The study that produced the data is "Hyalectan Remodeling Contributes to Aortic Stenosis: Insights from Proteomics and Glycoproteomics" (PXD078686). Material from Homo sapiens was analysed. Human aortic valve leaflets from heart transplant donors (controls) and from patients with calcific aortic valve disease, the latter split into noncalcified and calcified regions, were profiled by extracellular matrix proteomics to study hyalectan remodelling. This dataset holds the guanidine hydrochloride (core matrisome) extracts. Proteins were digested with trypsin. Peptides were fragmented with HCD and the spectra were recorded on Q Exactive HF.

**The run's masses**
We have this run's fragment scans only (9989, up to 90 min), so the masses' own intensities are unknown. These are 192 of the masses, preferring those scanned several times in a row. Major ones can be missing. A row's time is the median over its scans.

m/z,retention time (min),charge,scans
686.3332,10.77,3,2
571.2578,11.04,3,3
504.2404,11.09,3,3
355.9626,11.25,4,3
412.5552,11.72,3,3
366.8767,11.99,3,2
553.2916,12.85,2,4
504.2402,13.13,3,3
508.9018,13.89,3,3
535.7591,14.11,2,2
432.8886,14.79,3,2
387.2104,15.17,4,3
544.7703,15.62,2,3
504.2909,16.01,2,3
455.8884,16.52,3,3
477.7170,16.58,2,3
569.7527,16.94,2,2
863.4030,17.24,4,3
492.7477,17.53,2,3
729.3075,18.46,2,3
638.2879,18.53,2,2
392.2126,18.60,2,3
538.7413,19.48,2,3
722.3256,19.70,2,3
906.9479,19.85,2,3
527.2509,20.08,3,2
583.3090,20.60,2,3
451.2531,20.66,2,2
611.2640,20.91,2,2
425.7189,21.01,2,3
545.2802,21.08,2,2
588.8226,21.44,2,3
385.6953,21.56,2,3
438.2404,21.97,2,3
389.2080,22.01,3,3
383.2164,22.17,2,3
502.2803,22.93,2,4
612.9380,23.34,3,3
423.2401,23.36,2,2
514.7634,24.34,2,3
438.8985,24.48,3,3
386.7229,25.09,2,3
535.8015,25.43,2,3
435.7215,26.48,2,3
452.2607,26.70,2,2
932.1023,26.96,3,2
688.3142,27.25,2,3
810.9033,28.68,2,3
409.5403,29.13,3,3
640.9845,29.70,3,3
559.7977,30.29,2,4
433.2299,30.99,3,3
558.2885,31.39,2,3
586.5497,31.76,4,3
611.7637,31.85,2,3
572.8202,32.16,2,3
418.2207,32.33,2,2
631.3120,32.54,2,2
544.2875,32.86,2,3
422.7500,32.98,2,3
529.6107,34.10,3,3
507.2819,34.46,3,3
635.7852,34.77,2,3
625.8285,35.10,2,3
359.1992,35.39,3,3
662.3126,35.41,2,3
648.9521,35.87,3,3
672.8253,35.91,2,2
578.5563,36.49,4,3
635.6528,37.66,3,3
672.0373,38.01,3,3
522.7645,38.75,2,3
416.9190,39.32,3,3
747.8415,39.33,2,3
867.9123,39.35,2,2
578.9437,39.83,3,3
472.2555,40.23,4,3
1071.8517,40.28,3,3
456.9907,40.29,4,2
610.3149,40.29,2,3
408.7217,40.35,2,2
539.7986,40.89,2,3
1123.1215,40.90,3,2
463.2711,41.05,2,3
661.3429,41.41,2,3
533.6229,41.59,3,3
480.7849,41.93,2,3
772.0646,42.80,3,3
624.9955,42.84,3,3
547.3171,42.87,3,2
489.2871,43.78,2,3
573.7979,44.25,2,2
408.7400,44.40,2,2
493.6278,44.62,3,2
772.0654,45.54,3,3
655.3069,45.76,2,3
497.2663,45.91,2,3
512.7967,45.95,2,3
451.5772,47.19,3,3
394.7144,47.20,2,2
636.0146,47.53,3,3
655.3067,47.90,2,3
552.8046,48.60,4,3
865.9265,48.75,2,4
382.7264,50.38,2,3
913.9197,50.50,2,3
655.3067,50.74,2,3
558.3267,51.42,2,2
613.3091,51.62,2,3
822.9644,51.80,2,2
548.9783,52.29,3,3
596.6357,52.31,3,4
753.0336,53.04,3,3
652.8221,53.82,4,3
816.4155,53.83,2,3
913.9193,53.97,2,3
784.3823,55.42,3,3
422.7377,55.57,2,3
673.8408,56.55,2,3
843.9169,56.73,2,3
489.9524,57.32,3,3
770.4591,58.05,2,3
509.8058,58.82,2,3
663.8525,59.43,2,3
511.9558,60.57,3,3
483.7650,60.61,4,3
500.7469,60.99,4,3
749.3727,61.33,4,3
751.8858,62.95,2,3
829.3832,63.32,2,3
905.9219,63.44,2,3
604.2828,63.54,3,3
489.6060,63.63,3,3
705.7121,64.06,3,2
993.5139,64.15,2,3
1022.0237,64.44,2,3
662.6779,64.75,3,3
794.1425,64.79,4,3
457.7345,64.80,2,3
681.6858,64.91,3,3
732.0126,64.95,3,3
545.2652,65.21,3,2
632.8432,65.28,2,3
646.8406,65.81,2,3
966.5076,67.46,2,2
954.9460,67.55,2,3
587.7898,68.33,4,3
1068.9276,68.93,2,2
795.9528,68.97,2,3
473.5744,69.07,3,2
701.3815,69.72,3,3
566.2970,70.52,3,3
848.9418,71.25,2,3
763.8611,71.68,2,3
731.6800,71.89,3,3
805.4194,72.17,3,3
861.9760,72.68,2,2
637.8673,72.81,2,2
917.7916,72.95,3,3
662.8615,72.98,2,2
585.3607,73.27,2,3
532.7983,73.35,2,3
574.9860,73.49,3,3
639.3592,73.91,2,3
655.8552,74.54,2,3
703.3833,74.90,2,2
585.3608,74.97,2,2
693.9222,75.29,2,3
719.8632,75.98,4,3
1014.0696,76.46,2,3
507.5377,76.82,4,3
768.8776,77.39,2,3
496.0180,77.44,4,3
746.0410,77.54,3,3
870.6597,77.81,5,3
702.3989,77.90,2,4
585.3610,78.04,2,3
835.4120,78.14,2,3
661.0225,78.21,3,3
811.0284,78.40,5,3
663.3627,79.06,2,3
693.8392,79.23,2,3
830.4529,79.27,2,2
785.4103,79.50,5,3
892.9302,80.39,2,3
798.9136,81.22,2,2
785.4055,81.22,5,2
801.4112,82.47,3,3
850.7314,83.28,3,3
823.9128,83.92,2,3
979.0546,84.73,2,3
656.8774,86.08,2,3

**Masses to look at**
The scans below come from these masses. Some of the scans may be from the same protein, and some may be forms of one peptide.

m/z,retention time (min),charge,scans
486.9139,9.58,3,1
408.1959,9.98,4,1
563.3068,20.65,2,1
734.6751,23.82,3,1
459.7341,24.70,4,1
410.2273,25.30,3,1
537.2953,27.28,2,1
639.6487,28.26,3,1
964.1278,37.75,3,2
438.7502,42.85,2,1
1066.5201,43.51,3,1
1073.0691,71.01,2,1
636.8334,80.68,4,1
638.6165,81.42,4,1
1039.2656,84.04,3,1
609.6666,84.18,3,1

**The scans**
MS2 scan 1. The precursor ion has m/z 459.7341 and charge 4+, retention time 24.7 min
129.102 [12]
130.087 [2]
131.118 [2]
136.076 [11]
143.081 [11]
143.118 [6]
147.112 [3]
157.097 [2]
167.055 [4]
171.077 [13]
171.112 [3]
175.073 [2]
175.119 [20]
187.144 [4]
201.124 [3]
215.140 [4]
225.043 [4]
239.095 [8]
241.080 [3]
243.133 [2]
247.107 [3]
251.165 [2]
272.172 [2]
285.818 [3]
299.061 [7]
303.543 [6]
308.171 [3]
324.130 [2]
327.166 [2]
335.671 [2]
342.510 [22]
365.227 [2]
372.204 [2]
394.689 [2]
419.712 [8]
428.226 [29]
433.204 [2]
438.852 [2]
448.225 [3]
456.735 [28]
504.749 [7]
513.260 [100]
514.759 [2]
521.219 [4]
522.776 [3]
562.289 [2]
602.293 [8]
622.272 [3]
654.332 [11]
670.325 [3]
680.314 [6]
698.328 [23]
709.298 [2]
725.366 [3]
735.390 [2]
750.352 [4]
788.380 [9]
Best match: GLHGEFGLP[+15.9949]GP[+15.9949]AGPRGER
Probability: 0.30
Not ruled out: GLHGEFGLP[+15.9949]GPAGP[+15.9949]RGER (prob. 0.05)
The peaks do not settle the modification site.
From: Collagen alpha-2(I) chain (COL1A2, P08123), if the peptide is right
Annotation (top candidate): 143.08 int. P[+15.9949]G-CO | 143.12 a2 | 171.08 int. P[+15.9949]G | 171.11 b2 | 175.12 y1 | 285.82 y8 3+ | 308.17 b3 | 324.13 int. HGE | 342.51 y10 3+ | 419.71 y8-NH3 2+ | 428.23 y8 2+ | 456.74 y9 2+ | 504.75 y10-NH3 2+ | 513.26 y10 2+ | 654.33 y6-NH3 | 680.31 b7-H2O | 698.33 b7 | 725.37 y7-NH3

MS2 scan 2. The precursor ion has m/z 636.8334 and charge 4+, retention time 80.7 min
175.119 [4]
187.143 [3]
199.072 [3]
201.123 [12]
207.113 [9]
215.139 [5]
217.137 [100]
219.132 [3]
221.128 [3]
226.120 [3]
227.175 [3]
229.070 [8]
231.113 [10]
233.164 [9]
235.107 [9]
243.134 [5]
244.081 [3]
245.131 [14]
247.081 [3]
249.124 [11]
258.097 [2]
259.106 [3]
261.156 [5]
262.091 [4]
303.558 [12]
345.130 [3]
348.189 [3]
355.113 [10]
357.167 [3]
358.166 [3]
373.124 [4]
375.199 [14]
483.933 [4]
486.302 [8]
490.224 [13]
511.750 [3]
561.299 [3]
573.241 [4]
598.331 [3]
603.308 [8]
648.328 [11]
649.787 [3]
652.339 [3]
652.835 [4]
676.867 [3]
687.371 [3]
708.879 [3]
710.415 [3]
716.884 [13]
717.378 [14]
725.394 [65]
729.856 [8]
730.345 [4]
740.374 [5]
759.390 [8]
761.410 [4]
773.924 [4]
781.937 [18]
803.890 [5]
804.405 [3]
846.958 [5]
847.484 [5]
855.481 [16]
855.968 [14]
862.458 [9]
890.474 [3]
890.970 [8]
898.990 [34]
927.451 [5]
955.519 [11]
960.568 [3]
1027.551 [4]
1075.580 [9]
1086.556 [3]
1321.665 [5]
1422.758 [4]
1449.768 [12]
Best match: MIEN[+0.9840]GSLSFLPTLRELHLDNNK selected as M+2
Probability: 0.70
Not ruled out: MIENGSLSFLPTLRELHLDNNK selected as M+3 (prob. 0.20)
The 1 Da shift has two readings: isotope or deamidation.
From: Biglycan (BGN, P21810)
Annotation (top candidate): 187.14 int. TL-CO | 201.12 int. SL | 207.11 int. SF-CO | 215.14 int. TL | 217.14 a2 | 235.11 int. SF | 243.13 int. IE | 245.13 b2 | 261.16 y2 | 348.19 int. LSF | 358.17 y3-NH3 | 375.20 y3 | 483.93 y12 3+ | 490.22 y4 | 603.31 y5 | 676.87 y11 2+ | 710.42 int. PTLREL | 716.88 y12-NH3 2+ | 725.39 y12 2+ | 740.37 y6 | 781.94 y13 2+ | 846.96 y14-NH3 2+ | 855.48 y14 2+ | 890.47 y15-NH3 2+ | 890.97 y15-NH3 2+ 13C | 898.99 y15 2+ | 955.52 y16 2+ | 1027.55 y18 2+ | 1449.77 y12

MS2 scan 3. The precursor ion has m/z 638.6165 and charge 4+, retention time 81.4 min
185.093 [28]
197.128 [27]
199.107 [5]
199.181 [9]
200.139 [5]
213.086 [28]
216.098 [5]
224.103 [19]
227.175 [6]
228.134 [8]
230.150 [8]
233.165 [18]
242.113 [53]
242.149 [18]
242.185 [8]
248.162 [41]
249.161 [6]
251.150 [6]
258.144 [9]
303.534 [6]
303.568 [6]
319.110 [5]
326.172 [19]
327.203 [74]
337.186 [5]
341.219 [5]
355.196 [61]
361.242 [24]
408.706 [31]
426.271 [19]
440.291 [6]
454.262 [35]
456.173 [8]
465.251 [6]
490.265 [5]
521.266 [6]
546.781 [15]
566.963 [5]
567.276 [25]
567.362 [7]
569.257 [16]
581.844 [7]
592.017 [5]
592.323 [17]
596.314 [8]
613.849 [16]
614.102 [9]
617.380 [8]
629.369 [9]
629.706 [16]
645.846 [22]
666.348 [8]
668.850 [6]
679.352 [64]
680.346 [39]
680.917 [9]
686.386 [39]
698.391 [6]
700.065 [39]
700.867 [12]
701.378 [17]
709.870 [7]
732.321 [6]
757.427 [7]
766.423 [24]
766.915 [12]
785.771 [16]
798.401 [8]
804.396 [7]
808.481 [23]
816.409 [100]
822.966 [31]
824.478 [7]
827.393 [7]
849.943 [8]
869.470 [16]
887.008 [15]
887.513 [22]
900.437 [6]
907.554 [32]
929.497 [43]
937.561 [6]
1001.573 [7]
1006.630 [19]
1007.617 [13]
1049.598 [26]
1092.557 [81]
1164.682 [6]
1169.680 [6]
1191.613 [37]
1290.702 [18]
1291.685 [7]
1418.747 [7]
Best match: VPSGLPDLKLLQVVYLHSNN[+0.9840]ITK selected as M+2
Probability: 0.25
Not ruled out: VPSGLPDLKLLQVVYLHSN[+0.9840]NITK selected as M+2 (prob. 0.10); VPSGLPDLKLLQVVYLHSNNITK selected as M+3 (prob. 0.05)
The 1 Da shift has two readings: isotope or deamidation.
From: Biglycan (BGN, P21810), if the peptide is right
Annotation (top candidate): 197.13 b2 | 230.15 y2-H2O | 248.16 y2 | 361.24 y3 | 426.27 a5 | 454.26 b5 | 666.35 b7 | 680.92 b13 2+

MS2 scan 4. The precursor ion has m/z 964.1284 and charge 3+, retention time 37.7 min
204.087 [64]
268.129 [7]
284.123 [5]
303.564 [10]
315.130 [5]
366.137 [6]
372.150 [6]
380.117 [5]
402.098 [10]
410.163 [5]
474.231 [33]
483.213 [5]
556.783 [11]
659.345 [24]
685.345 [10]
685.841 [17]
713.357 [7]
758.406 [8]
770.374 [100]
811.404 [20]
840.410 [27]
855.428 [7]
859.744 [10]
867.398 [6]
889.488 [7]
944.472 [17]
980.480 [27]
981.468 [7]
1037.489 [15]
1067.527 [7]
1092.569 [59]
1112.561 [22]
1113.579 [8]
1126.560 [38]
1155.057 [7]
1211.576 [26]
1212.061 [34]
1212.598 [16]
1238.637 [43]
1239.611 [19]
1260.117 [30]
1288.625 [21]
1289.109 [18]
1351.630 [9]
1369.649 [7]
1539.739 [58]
Best match: GEQGPP[+15.9949]GPP[+15.9949]GFQGLP[+15.9949]GP[+15.9949]SGPAGEVGKP[+15.9949]GER
Probability: 0.35
From: Collagen alpha-2(I) chain (COL1A2, P08123), if the peptide is right
Annotation: 268.13 int. GPP[+15.9949] | 284.12 int. P[+15.9949]GP[+15.9949] | 315.13 b3 | 372.15 b4 | 474.23 y4 | 556.78 y11 2+ | 659.35 y6 | 685.35 y14 2+ | 758.41 y7 | 770.37 y16 2+ | 855.43 y18 2+ | 944.47 y9 | 1112.56 y11 | 1126.56 y23 2+ | 1155.06 y24 2+ | 1211.58 y25 2+ | 1239.61 y13-NH3 | 1260.12 y26 2+ | 1288.63 y27 2+ | 1351.63 b14 | 1369.65 y14 | 1539.74 y16

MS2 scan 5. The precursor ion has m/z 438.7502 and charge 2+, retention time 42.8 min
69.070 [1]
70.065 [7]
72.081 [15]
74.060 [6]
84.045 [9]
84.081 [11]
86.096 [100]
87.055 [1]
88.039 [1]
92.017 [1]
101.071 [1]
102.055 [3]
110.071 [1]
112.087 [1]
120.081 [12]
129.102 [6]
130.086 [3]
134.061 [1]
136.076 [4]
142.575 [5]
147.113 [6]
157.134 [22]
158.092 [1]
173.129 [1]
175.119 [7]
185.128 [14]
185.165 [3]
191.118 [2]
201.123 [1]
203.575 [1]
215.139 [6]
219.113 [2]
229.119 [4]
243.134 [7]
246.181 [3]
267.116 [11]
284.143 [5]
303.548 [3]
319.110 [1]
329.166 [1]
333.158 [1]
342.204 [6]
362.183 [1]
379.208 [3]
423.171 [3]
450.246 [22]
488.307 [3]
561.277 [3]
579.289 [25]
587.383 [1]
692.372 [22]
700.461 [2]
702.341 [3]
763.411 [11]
Best match: LAIEAGFR
Probability: 0.99
From: Aldo-keto reductase family 1 member C1 (AKR1C1, Q04828) (or a close relative)
Annotation: 84.05 imm(E-H2O) | 86.10 imm(L/I) | 102.06 imm(E) | 112.09 imm(R-NH3) | 120.08 imm(F) | 157.13 a2 | 158.09 y1-NH3 | 175.12 y1 | 185.13 b2 | 215.14 int. IE-CO | 243.13 int. IE | 362.18 y3-NH3 | 379.21 y3 | 450.25 y4 | 561.28 y5-H2O | 579.29 y5 | 692.37 y6 | 763.41 y7

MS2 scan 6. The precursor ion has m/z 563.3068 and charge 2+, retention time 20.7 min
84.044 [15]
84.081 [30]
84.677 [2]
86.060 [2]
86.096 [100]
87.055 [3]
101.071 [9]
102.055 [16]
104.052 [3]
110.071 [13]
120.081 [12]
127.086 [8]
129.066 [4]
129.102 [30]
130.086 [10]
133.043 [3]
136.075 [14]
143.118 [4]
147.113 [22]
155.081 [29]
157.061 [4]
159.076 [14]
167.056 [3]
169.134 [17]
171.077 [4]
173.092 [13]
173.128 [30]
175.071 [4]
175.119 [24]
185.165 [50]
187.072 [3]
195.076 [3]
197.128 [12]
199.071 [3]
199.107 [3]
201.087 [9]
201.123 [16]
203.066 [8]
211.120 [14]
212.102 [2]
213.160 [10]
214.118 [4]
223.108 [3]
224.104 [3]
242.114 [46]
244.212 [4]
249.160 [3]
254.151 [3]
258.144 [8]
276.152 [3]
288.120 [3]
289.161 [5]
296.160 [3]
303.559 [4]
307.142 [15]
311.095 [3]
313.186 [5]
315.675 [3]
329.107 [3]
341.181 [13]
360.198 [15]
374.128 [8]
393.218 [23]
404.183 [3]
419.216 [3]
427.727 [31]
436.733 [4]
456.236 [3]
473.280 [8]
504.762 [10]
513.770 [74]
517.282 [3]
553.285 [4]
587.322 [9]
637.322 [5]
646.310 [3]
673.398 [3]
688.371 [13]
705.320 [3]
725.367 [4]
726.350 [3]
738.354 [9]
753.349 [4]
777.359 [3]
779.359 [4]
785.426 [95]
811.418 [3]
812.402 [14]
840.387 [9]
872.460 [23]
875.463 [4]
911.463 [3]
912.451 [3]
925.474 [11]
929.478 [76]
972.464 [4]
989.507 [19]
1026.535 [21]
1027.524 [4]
Best match: VPGSPTNLANR
Probability: 0.99
From: Basement membrane-specific heparan sulfate proteoglycan core protein (HSPG2, P98160)
Annotation: 86.10 imm(L/I) | 87.06 imm(N) | 127.09 int. PG-CO | 155.08 int. PG | 169.13 a2 | 175.12 y1 | 197.13 b2 | 199.11 int. PT | 224.10 int. PGS-H2O | 242.11 int. PGS | 254.15 b3 | 289.16 y2 | 313.19 a4 | 341.18 b4 | 360.20 y3 | 393.22 y7 2+ | 427.73 y8-H2O 2+ | 436.73 y8 2+ | 456.24 y9-H2O 2+ | 473.28 y4 | 504.76 y10-H2O 2+ | 513.77 y10 2+ | 587.32 y5 | 688.37 y6 | 785.43 y7 | 872.46 y8 | 911.46 y9-H2O | 912.45 y9-NH3 | 929.48 y9 | 1026.54 y10

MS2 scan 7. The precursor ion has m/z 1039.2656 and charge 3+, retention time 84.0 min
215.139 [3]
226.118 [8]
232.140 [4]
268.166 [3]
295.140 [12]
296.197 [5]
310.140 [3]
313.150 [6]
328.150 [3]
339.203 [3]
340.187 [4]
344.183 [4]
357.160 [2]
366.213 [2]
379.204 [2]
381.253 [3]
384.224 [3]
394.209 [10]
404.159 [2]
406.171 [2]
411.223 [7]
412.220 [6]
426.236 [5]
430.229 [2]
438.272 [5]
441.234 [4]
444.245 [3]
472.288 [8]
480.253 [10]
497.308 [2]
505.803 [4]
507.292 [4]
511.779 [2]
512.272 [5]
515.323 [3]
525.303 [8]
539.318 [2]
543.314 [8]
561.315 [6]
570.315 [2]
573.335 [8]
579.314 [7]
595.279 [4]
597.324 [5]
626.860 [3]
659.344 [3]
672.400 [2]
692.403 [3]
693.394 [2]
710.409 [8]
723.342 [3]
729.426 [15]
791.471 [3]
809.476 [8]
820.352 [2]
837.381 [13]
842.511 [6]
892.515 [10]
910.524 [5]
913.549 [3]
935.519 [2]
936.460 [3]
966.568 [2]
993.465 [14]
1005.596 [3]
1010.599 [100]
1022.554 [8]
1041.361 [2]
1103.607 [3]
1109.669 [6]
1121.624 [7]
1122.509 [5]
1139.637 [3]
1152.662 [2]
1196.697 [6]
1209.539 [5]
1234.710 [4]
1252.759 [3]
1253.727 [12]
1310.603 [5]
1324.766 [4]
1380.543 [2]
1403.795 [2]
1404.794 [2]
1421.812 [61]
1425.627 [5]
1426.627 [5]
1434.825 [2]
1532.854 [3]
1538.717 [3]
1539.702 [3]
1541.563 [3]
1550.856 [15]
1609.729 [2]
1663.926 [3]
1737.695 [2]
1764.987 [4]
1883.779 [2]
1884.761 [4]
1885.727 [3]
Best match: VLGSSVPLEASVLVTIEPAGSVPALGVTPTVR
Probability: 0.90
From: Basement membrane-specific heparan sulfate proteoglycan core protein (HSPG2, P98160)
Annotation: 215.14 int. TI | 226.12 int. PAG | 268.17 int. VPA | 313.15 int. PAGS | 339.20 b4-H2O | 340.19 int. PLE | 344.18 int. TIE | 411.22 int. PLEA | 412.22 int. PAGSV | 426.24 b5-H2O | 438.27 int. PALGV | 441.23 int. TIEP | 444.25 b5 | 472.29 y4 | 505.80 y10 2+ | 515.32 a6 | 525.30 b6-H2O | 539.32 int. PALGVT | 543.31 b6 | 573.34 y5 | 597.32 int. PLEASV | 672.40 y6 | 729.43 y7 | 842.51 y8 | 913.55 y9 | 935.52 b10-H2O | 1010.60 y10 | 1022.55 b11-H2O | 1109.67 y11 | 1121.62 b12-H2O | 1139.64 b12 | 1196.70 y12 | 1234.71 b13-H2O | 1253.73 y13 | 1324.77 y14 | 1403.80 y15-H2O | 1404.79 y15-NH3 | 1421.81 y15 | 1434.83 b15-H2O | 1532.85 y16-H2O | 1550.86 y16 | 1663.93 y17 | 1764.99 y18

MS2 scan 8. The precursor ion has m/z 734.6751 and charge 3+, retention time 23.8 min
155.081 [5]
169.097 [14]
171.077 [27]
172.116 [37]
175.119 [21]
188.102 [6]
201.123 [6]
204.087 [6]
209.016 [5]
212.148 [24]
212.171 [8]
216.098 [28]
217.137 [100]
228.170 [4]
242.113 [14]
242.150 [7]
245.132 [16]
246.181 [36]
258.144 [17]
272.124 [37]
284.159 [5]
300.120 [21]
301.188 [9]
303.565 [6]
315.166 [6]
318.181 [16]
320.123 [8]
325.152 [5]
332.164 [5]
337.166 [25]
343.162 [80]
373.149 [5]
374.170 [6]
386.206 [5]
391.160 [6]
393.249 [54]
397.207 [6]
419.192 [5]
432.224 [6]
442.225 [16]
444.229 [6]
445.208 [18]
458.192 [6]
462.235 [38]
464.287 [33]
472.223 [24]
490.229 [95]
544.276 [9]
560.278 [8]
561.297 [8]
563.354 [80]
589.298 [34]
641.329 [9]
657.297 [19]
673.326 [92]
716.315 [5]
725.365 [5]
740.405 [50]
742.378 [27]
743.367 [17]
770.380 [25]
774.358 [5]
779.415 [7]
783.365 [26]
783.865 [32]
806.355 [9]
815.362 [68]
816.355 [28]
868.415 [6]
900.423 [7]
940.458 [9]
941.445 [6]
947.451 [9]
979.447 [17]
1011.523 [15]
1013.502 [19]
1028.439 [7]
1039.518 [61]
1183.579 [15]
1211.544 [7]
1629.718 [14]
Best match: unassigned

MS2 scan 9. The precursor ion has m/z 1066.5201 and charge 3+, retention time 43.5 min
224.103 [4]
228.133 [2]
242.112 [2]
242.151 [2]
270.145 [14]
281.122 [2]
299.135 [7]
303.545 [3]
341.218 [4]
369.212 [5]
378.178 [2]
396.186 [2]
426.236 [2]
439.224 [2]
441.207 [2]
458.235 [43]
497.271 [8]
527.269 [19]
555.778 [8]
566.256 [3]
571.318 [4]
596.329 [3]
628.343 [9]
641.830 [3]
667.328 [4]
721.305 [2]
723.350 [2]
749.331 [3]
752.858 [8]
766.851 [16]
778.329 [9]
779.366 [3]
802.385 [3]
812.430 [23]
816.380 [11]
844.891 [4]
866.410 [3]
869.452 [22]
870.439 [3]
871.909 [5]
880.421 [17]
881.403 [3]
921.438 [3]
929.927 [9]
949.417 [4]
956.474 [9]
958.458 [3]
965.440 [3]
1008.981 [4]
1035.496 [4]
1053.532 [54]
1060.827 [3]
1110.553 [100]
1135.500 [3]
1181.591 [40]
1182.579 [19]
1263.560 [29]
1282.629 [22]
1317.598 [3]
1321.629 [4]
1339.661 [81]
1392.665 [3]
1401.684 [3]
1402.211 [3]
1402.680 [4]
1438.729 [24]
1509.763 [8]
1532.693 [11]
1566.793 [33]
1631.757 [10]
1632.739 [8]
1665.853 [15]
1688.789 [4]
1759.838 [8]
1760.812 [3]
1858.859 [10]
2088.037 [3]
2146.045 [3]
Best match: GPSGPP[+15.9949]GPDGNKGEP[+15.9949]GVVGAVGTAGPSGPSGLPGER
Probability: 0.70
From: Collagen alpha-2(I) chain (COL1A2, P08123), if the peptide is right
Annotation: 224.10 b3-H2O | 228.13 int. VGA | 242.11 b3 | 270.15 int. P[+15.9949]GV | 281.12 b4-H2O | 299.14 b4 | 369.21 int. P[+15.9949]GVV | 378.18 b5-H2O | 396.19 b5 | 426.24 int. P[+15.9949]GVVG | 441.21 y4-NH3 | 458.24 y4 | 497.27 int. P[+15.9949]GVVGA | 527.27 y11 2+ | 555.78 y12 2+ | 566.26 b7 | 571.32 y5 | 628.34 y6 | 641.83 y14 2+ | 766.85 b17 2+ | 778.33 b9 | 812.43 y8 | 816.38 b18 2+ | 844.89 b19 2+ | 869.45 y9 | 871.91 b20-NH3 2+ | 880.42 b20 2+ | 921.44 b21-NH3 2+ | 956.47 y10 | 958.46 b22 2+ | 1008.98 b23 2+ | 1035.50 b24-H2O 2+ | 1053.53 y11 | 1110.55 y12 | 1181.59 y13 | 1263.56 b14 | 1282.63 y14 | 1339.66 y15 | 1392.67 y31-H2O 2+ | 1401.68 y31 2+ | 1438.73 y16 | 1509.76 y17 | 1532.69 b17 | 1566.79 y18 | 1631.76 b18 | 1665.85 y19 | 1688.79 b19 | 1759.84 b20

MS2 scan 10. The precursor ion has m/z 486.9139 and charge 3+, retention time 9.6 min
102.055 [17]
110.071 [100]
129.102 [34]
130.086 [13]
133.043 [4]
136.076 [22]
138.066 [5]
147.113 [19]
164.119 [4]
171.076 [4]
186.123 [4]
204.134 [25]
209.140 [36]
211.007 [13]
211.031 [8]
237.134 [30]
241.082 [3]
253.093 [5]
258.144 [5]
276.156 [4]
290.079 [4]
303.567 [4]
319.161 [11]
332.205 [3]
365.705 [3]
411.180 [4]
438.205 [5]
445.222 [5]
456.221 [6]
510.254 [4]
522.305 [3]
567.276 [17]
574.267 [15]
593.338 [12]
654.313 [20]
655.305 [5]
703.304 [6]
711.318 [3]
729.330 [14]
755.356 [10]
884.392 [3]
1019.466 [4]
Best match: HVLTAAHC[+57.0215]IHDGK
Probability: 0.99
From: Serine protease 23 (PRSS23, O95084)
Annotation: 110.07 imm(H) | 129.10 y1-H2O | 130.09 y1-NH3 | 133.04 imm(C(cam)) | 147.11 y1 | 204.13 y2 | 209.14 a2 | 237.13 b2 | 253.09 int. HD | 319.16 y3 | 332.21 b3-H2O | 365.71 b7 2+ | 411.18 int. HC[+57.0215]I | 438.21 y4-H2O | 456.22 y4 | 522.31 b5 | 593.34 b6 | 711.32 y6-H2O | 729.33 y6
Likely also present: KGVC[+57.0215]EETSGAYEK, charge 3, m/z 486.56; its peaks: 186.12 b2 | 276.16 y2 | 445.22 b4 | 510.25 y4 | 567.28 y5 | 574.27 b5 | 654.31 y6 | 703.30 b6 | 755.36 y7

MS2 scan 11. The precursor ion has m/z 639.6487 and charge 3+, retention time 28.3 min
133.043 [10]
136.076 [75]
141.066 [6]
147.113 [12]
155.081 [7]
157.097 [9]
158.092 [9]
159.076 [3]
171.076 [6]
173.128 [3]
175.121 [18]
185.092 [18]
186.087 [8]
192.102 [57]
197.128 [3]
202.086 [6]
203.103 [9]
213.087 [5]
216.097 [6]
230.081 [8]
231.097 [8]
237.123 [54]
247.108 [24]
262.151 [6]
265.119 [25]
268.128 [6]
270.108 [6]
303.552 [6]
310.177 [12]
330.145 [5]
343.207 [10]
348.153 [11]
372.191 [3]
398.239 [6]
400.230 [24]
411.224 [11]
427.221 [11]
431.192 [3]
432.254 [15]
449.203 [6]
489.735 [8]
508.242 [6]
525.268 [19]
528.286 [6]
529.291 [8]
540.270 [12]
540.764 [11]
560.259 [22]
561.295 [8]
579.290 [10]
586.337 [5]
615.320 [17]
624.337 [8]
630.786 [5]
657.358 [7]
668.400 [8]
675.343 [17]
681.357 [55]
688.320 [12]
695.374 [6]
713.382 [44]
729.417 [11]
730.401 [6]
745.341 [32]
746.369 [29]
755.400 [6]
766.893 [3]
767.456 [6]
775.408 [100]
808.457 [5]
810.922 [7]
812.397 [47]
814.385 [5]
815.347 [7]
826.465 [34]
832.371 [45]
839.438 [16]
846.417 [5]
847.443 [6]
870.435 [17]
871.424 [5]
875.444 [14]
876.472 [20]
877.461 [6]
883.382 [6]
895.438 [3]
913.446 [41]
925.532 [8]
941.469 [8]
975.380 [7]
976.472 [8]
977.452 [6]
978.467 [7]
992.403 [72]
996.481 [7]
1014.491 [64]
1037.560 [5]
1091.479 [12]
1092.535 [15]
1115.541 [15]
Best match: SAKPVTELVC[+57.0215]SGQC[+57.0215]GPAR
Probability: 0.99
From: Sclerostin (SOST, Q9BQB4)
Annotation: 133.04 imm(C(cam)) | 141.07 b2-H2O | 158.09 y1-NH3 | 159.08 b2 | 175.12 y1 | 343.21 y3 | 400.23 y4 | 427.22 int. PVTE | 560.26 y5 | 688.32 y6 | 695.37 b7-H2O | 713.38 b7 | 745.34 y7 | 808.46 b8-H2O | 815.35 y8-NH3 | 826.47 b8 | 832.37 y8 | 871.42 y16-NH3 2+ | 925.53 b9 | 975.38 y9-NH3 | 992.40 y9 | 1091.48 y10

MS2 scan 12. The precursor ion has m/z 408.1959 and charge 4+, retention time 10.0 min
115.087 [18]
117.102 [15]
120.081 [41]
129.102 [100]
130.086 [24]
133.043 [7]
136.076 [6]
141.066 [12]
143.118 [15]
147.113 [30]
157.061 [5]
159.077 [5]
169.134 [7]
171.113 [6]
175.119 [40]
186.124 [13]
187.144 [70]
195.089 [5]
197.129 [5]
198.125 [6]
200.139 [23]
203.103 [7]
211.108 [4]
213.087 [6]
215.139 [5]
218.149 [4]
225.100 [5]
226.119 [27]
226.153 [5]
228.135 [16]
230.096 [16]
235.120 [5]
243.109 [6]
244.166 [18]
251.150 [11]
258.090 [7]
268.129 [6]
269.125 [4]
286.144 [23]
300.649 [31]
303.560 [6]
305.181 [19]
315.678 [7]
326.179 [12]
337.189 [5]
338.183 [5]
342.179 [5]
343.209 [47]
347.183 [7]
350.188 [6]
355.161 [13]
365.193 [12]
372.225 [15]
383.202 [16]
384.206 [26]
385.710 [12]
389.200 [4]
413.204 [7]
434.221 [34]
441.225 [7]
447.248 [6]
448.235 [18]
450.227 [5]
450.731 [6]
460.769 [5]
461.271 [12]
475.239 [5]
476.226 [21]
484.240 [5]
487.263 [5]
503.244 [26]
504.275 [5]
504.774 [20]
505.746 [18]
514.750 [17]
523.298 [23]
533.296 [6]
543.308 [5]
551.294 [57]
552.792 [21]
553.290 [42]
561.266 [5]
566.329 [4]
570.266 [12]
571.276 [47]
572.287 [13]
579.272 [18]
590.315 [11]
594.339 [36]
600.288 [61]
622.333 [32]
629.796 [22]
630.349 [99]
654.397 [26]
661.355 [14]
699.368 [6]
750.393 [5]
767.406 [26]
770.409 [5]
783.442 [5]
Best match: NSGLTEEEAKHC[+57.0215]VR
Probability: 0.99
From: Complement component C6 (C6, P13671)
Annotation: 133.04 imm(C(cam)) | 175.12 y1 | 286.14 y4 2+ | 350.19 y5 2+ | 355.16 b4-NH3 | 385.71 y6 2+ | 434.22 y3 | 441.23 y7-H2O 2+ | 450.23 y7 2+ | 505.75 y8-H2O 2+ | 514.75 y8 2+ | 570.27 y9-H2O 2+ | 571.28 y4 | 579.27 y9 2+ | 629.80 y10 2+ | 699.37 y5 | 770.41 y6

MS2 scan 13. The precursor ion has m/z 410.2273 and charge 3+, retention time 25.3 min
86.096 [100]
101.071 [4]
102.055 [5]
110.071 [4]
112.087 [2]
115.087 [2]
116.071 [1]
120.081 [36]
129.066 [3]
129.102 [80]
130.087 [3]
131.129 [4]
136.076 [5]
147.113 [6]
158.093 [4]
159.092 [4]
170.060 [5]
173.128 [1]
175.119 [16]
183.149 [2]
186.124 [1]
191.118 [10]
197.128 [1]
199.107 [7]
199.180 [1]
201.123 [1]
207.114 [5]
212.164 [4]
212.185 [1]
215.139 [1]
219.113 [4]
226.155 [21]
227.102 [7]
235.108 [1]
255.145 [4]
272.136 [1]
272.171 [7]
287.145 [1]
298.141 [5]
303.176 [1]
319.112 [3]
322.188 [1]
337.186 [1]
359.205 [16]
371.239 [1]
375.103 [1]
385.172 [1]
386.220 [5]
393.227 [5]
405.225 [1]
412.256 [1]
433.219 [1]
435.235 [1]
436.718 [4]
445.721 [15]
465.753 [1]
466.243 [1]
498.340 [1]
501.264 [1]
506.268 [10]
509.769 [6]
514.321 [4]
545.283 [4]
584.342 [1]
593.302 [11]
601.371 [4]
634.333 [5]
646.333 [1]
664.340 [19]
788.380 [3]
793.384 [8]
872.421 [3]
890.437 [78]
Best match: IPKPEASFSPR
Probability: 0.99
From: Inter-alpha-trypsin inhibitor heavy chain H4 (ITIH4, Q14624)
Annotation: 86.10 imm(L/I) | 102.06 imm(E) | 112.09 imm(R-NH3) | 120.08 imm(F) | 158.09 y1-NH3 | 175.12 y1 | 183.15 a2 | 199.11 int. PE-CO | 207.11 int. SF-CO | 226.16 int. PK | 227.10 int. PE | 235.11 int. SF | 255.15 y2-NH3 | 272.17 y2 | 298.14 int. PEA | 359.21 y3 | 385.17 int. PEAS | 436.72 y8-H2O 2+ | 445.72 y8 2+ | 506.27 y4 | 509.77 y9 2+ | 593.30 y5 | 646.33 y6-H2O | 664.34 y6 | 793.38 y7 | 872.42 y8-H2O | 890.44 y8

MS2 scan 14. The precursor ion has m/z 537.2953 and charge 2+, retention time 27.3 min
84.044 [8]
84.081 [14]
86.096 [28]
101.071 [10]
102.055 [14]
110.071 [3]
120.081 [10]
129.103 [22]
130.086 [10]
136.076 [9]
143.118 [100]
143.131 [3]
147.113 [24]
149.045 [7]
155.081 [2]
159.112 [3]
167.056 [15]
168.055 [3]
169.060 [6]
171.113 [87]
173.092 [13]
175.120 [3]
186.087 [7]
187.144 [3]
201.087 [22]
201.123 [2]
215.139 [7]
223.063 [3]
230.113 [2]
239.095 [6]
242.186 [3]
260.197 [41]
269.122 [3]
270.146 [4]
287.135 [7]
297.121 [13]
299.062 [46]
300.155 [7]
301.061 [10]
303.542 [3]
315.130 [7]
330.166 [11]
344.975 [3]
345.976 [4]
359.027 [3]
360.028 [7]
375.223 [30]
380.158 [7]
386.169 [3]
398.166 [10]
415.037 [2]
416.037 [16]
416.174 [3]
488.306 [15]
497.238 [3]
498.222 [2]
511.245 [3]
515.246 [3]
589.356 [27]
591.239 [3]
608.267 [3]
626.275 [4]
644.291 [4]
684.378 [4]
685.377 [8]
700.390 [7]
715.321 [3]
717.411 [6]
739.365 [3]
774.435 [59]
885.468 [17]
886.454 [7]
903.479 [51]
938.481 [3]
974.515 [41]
Best match: VAEGQTLDLK
Probability: 0.99
From: Basement membrane-specific heparan sulfate proteoglycan core protein (HSPG2, P98160)
Annotation: 84.04 imm(E-H2O) | 84.08 imm(K-NH3) | 86.10 imm(L/I) | 101.07 imm(Q) | 102.06 imm(E) | 129.10 y1-H2O | 130.09 y1-NH3 | 143.12 a2 | 147.11 y1 | 171.11 b2 | 173.09 int. AE-CO | 186.09 int. GQ | 187.14 int. TL-CO | 201.09 int. AE | 215.14 int. TL | 230.11 int. QT | 242.19 y2-H2O | 260.20 y2 | 287.14 int. GQT | 297.12 int. EGQ-H2O | 300.16 b3 | 315.13 int. EGQ | 330.17 int. TLD | 375.22 y3 | 386.17 int. AEGQ | 416.17 int. EGQT | 488.31 y4 | 589.36 y5 | 700.39 y6-NH3 | 717.41 y6 | 774.44 y7 | 885.47 y8-H2O | 886.45 y8-NH3 | 903.48 y8 | 974.52 y9

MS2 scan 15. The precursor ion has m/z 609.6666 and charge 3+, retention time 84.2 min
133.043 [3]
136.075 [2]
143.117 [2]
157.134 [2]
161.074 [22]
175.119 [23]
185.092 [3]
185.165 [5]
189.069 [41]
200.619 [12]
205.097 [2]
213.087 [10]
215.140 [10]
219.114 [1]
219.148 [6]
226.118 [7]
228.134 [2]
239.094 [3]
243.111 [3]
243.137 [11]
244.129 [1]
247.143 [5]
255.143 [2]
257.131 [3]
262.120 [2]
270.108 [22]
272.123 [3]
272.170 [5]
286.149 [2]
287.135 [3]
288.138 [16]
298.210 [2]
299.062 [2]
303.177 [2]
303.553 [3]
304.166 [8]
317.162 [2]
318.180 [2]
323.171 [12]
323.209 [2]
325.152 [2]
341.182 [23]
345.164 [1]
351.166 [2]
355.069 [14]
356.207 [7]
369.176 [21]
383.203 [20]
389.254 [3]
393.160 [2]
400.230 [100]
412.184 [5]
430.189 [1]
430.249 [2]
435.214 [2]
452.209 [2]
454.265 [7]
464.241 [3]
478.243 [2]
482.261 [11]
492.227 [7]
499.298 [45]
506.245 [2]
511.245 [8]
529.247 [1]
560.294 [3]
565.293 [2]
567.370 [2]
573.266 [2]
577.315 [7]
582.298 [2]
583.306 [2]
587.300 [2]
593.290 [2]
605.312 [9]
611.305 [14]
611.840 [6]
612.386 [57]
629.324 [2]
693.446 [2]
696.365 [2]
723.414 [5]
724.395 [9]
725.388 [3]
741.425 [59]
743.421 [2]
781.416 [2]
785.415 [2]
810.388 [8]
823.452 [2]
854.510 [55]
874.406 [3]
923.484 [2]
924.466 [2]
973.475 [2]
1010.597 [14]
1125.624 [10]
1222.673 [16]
Best match: GMVFGIPDGVLELVPQR
Probability: 0.99
From: Basement membrane-specific heparan sulfate proteoglycan core protein (HSPG2, P98160)
Annotation: 161.07 a2 | 175.12 y1 | 185.09 int. PD-CO | 189.07 b2 | 200.62 y3 2+ | 205.10 int. FG | 213.09 int. PD | 219.15 int. VF-CO | 226.12 int. PQ | 247.14 int. VF | 270.11 int. PDG | 272.12 int. DGV | 286.15 y2-NH3 | 288.14 b3 | 303.18 y2 | 304.17 int. VFG | 318.18 int. FGI | 369.18 int. PDGV | 383.20 y3-NH3 | 400.23 y3 | 482.26 int. PDGVL | 492.23 b5 | 499.30 y4 | 577.32 a6 | 587.30 b6-H2O | 605.31 b6 | 611.31 int. PDGVLE | 611.84 y11 2+ | 612.39 y5 | 723.41 y6-H2O | 724.40 y6-NH3 | 741.43 y6 | 854.51 y7 | 874.41 b9 | 973.48 b10 | 1010.60 y9 | 1125.62 y10 | 1222.67 y11

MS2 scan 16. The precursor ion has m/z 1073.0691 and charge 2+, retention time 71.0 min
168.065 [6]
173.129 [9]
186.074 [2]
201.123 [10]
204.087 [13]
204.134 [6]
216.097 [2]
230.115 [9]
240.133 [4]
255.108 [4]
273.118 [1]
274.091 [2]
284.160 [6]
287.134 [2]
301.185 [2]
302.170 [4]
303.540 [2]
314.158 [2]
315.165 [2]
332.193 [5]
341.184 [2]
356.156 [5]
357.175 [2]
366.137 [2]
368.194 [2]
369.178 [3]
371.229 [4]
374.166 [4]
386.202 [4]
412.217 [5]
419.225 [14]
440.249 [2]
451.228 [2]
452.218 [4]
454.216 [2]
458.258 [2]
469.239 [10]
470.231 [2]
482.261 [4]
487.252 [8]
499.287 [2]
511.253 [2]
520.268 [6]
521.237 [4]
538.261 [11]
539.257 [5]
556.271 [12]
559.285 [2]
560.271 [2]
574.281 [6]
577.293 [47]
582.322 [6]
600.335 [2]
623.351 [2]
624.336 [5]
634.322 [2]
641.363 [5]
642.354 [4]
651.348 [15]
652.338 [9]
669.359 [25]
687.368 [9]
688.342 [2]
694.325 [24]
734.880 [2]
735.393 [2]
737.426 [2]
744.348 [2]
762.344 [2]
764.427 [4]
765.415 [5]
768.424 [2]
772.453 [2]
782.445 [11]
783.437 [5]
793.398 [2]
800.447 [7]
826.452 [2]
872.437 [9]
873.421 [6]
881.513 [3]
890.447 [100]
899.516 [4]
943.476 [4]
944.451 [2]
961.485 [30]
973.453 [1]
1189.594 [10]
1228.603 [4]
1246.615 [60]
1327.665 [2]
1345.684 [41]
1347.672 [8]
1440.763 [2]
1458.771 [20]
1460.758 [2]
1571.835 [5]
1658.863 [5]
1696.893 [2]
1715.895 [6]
Best match: SLTQGSLIVGDLAPVN[+0.9840]GTSQGK selected as M+2
Probability: 0.90
From: Basement membrane-specific heparan sulfate proteoglycan core protein (HSPG2, P98160)
Annotation: 173.13 a2 | 201.12 b2 | 204.13 y2 | 255.11 int. QGS-H2O | 273.12 int. QGS | 284.16 b3-H2O | 287.13 int. TQG | 302.17 b3 | 315.17 y3-NH3 | 332.19 y3 | 357.18 int. GDLA | 369.18 int. PVN[+0.9840]G | 371.23 int. GSLI | 374.17 int. TQGS | 386.20 int. QGSL | 412.22 b4-H2O | 419.23 y4 | 469.24 b5-H2O | 470.23 b5-NH3 | 487.25 b5 | 520.27 y5 | 556.27 b6-H2O | 559.29 y6-H2O | 560.27 y6-NH3 | 574.28 b6 | 577.29 y6 | 669.36 b7-H2O | 687.37 b7 | 772.45 a8 | 782.45 b8-H2O | 800.45 b8 | 881.51 b9-H2O | 899.52 b9 | 1696.89 y18-NH3

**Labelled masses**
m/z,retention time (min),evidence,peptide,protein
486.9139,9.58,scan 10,HVLTAAHC[+57.0215]IHDGK,PRSS23
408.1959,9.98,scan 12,NSGLTEEEAKHC[+57.0215]VR,C6
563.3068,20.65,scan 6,VPGSPTNLANR,HSPG2
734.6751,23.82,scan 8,unassigned,-
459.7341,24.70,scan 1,GLHGEFGLP[+15.9949]GP[+15.9949]AGPRGER (only a guess),"COL1A2, if the peptide is right"
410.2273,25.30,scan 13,IPKPEASFSPR,ITIH4
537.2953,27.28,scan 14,VAEGQTLDLK,HSPG2
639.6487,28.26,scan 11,SAKPVTELVC[+57.0215]SGQC[+57.0215]GPAR,SOST
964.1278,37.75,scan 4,GEQGPP[+15.9949]GPP[+15.9949]GFQGLP[+15.9949]GP[+15.9949]SGPAGEVGKP[+15.9949]GER (only a guess),"COL1A2, if the peptide is right"
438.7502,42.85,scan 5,LAIEAGFR,AKR1C1 (or a close relative)
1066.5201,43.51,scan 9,GPSGPP[+15.9949]GPDGNKGEP[+15.9949]GVVGAVGTAGPSGPSGLPGER (uncertain),"COL1A2, if the peptide is right"
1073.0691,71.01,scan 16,SLTQGSLIVGDLAPVN[+0.9840]GTSQGK selected as M+2,HSPG2
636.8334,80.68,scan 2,MIEN[+0.9840]GSLSFLPTLRELHLDNNK selected as M+2 (uncertain),BGN
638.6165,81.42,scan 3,VPSGLPDLKLLQVVYLHSNN[+0.9840]ITK selected as M+2 (only a guess),"BGN, if the peptide is right"
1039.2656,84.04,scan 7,VLGSSVPLEASVLVTIEPAGSVPALGVTPTVR,HSPG2
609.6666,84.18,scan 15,GMVFGIPDGVLELVPQR,HSPG2

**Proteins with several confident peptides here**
- Scans 6, 7, 14, 15 and 16: 5 peptides of Basement membrane-specific heparan sulfate proteoglycan core protein (HSPG2, P98160). These scans cover residues 486-502, 2409-2440, 2838-2847, 3709-3719 and 3765-3786 of its 4391 residues.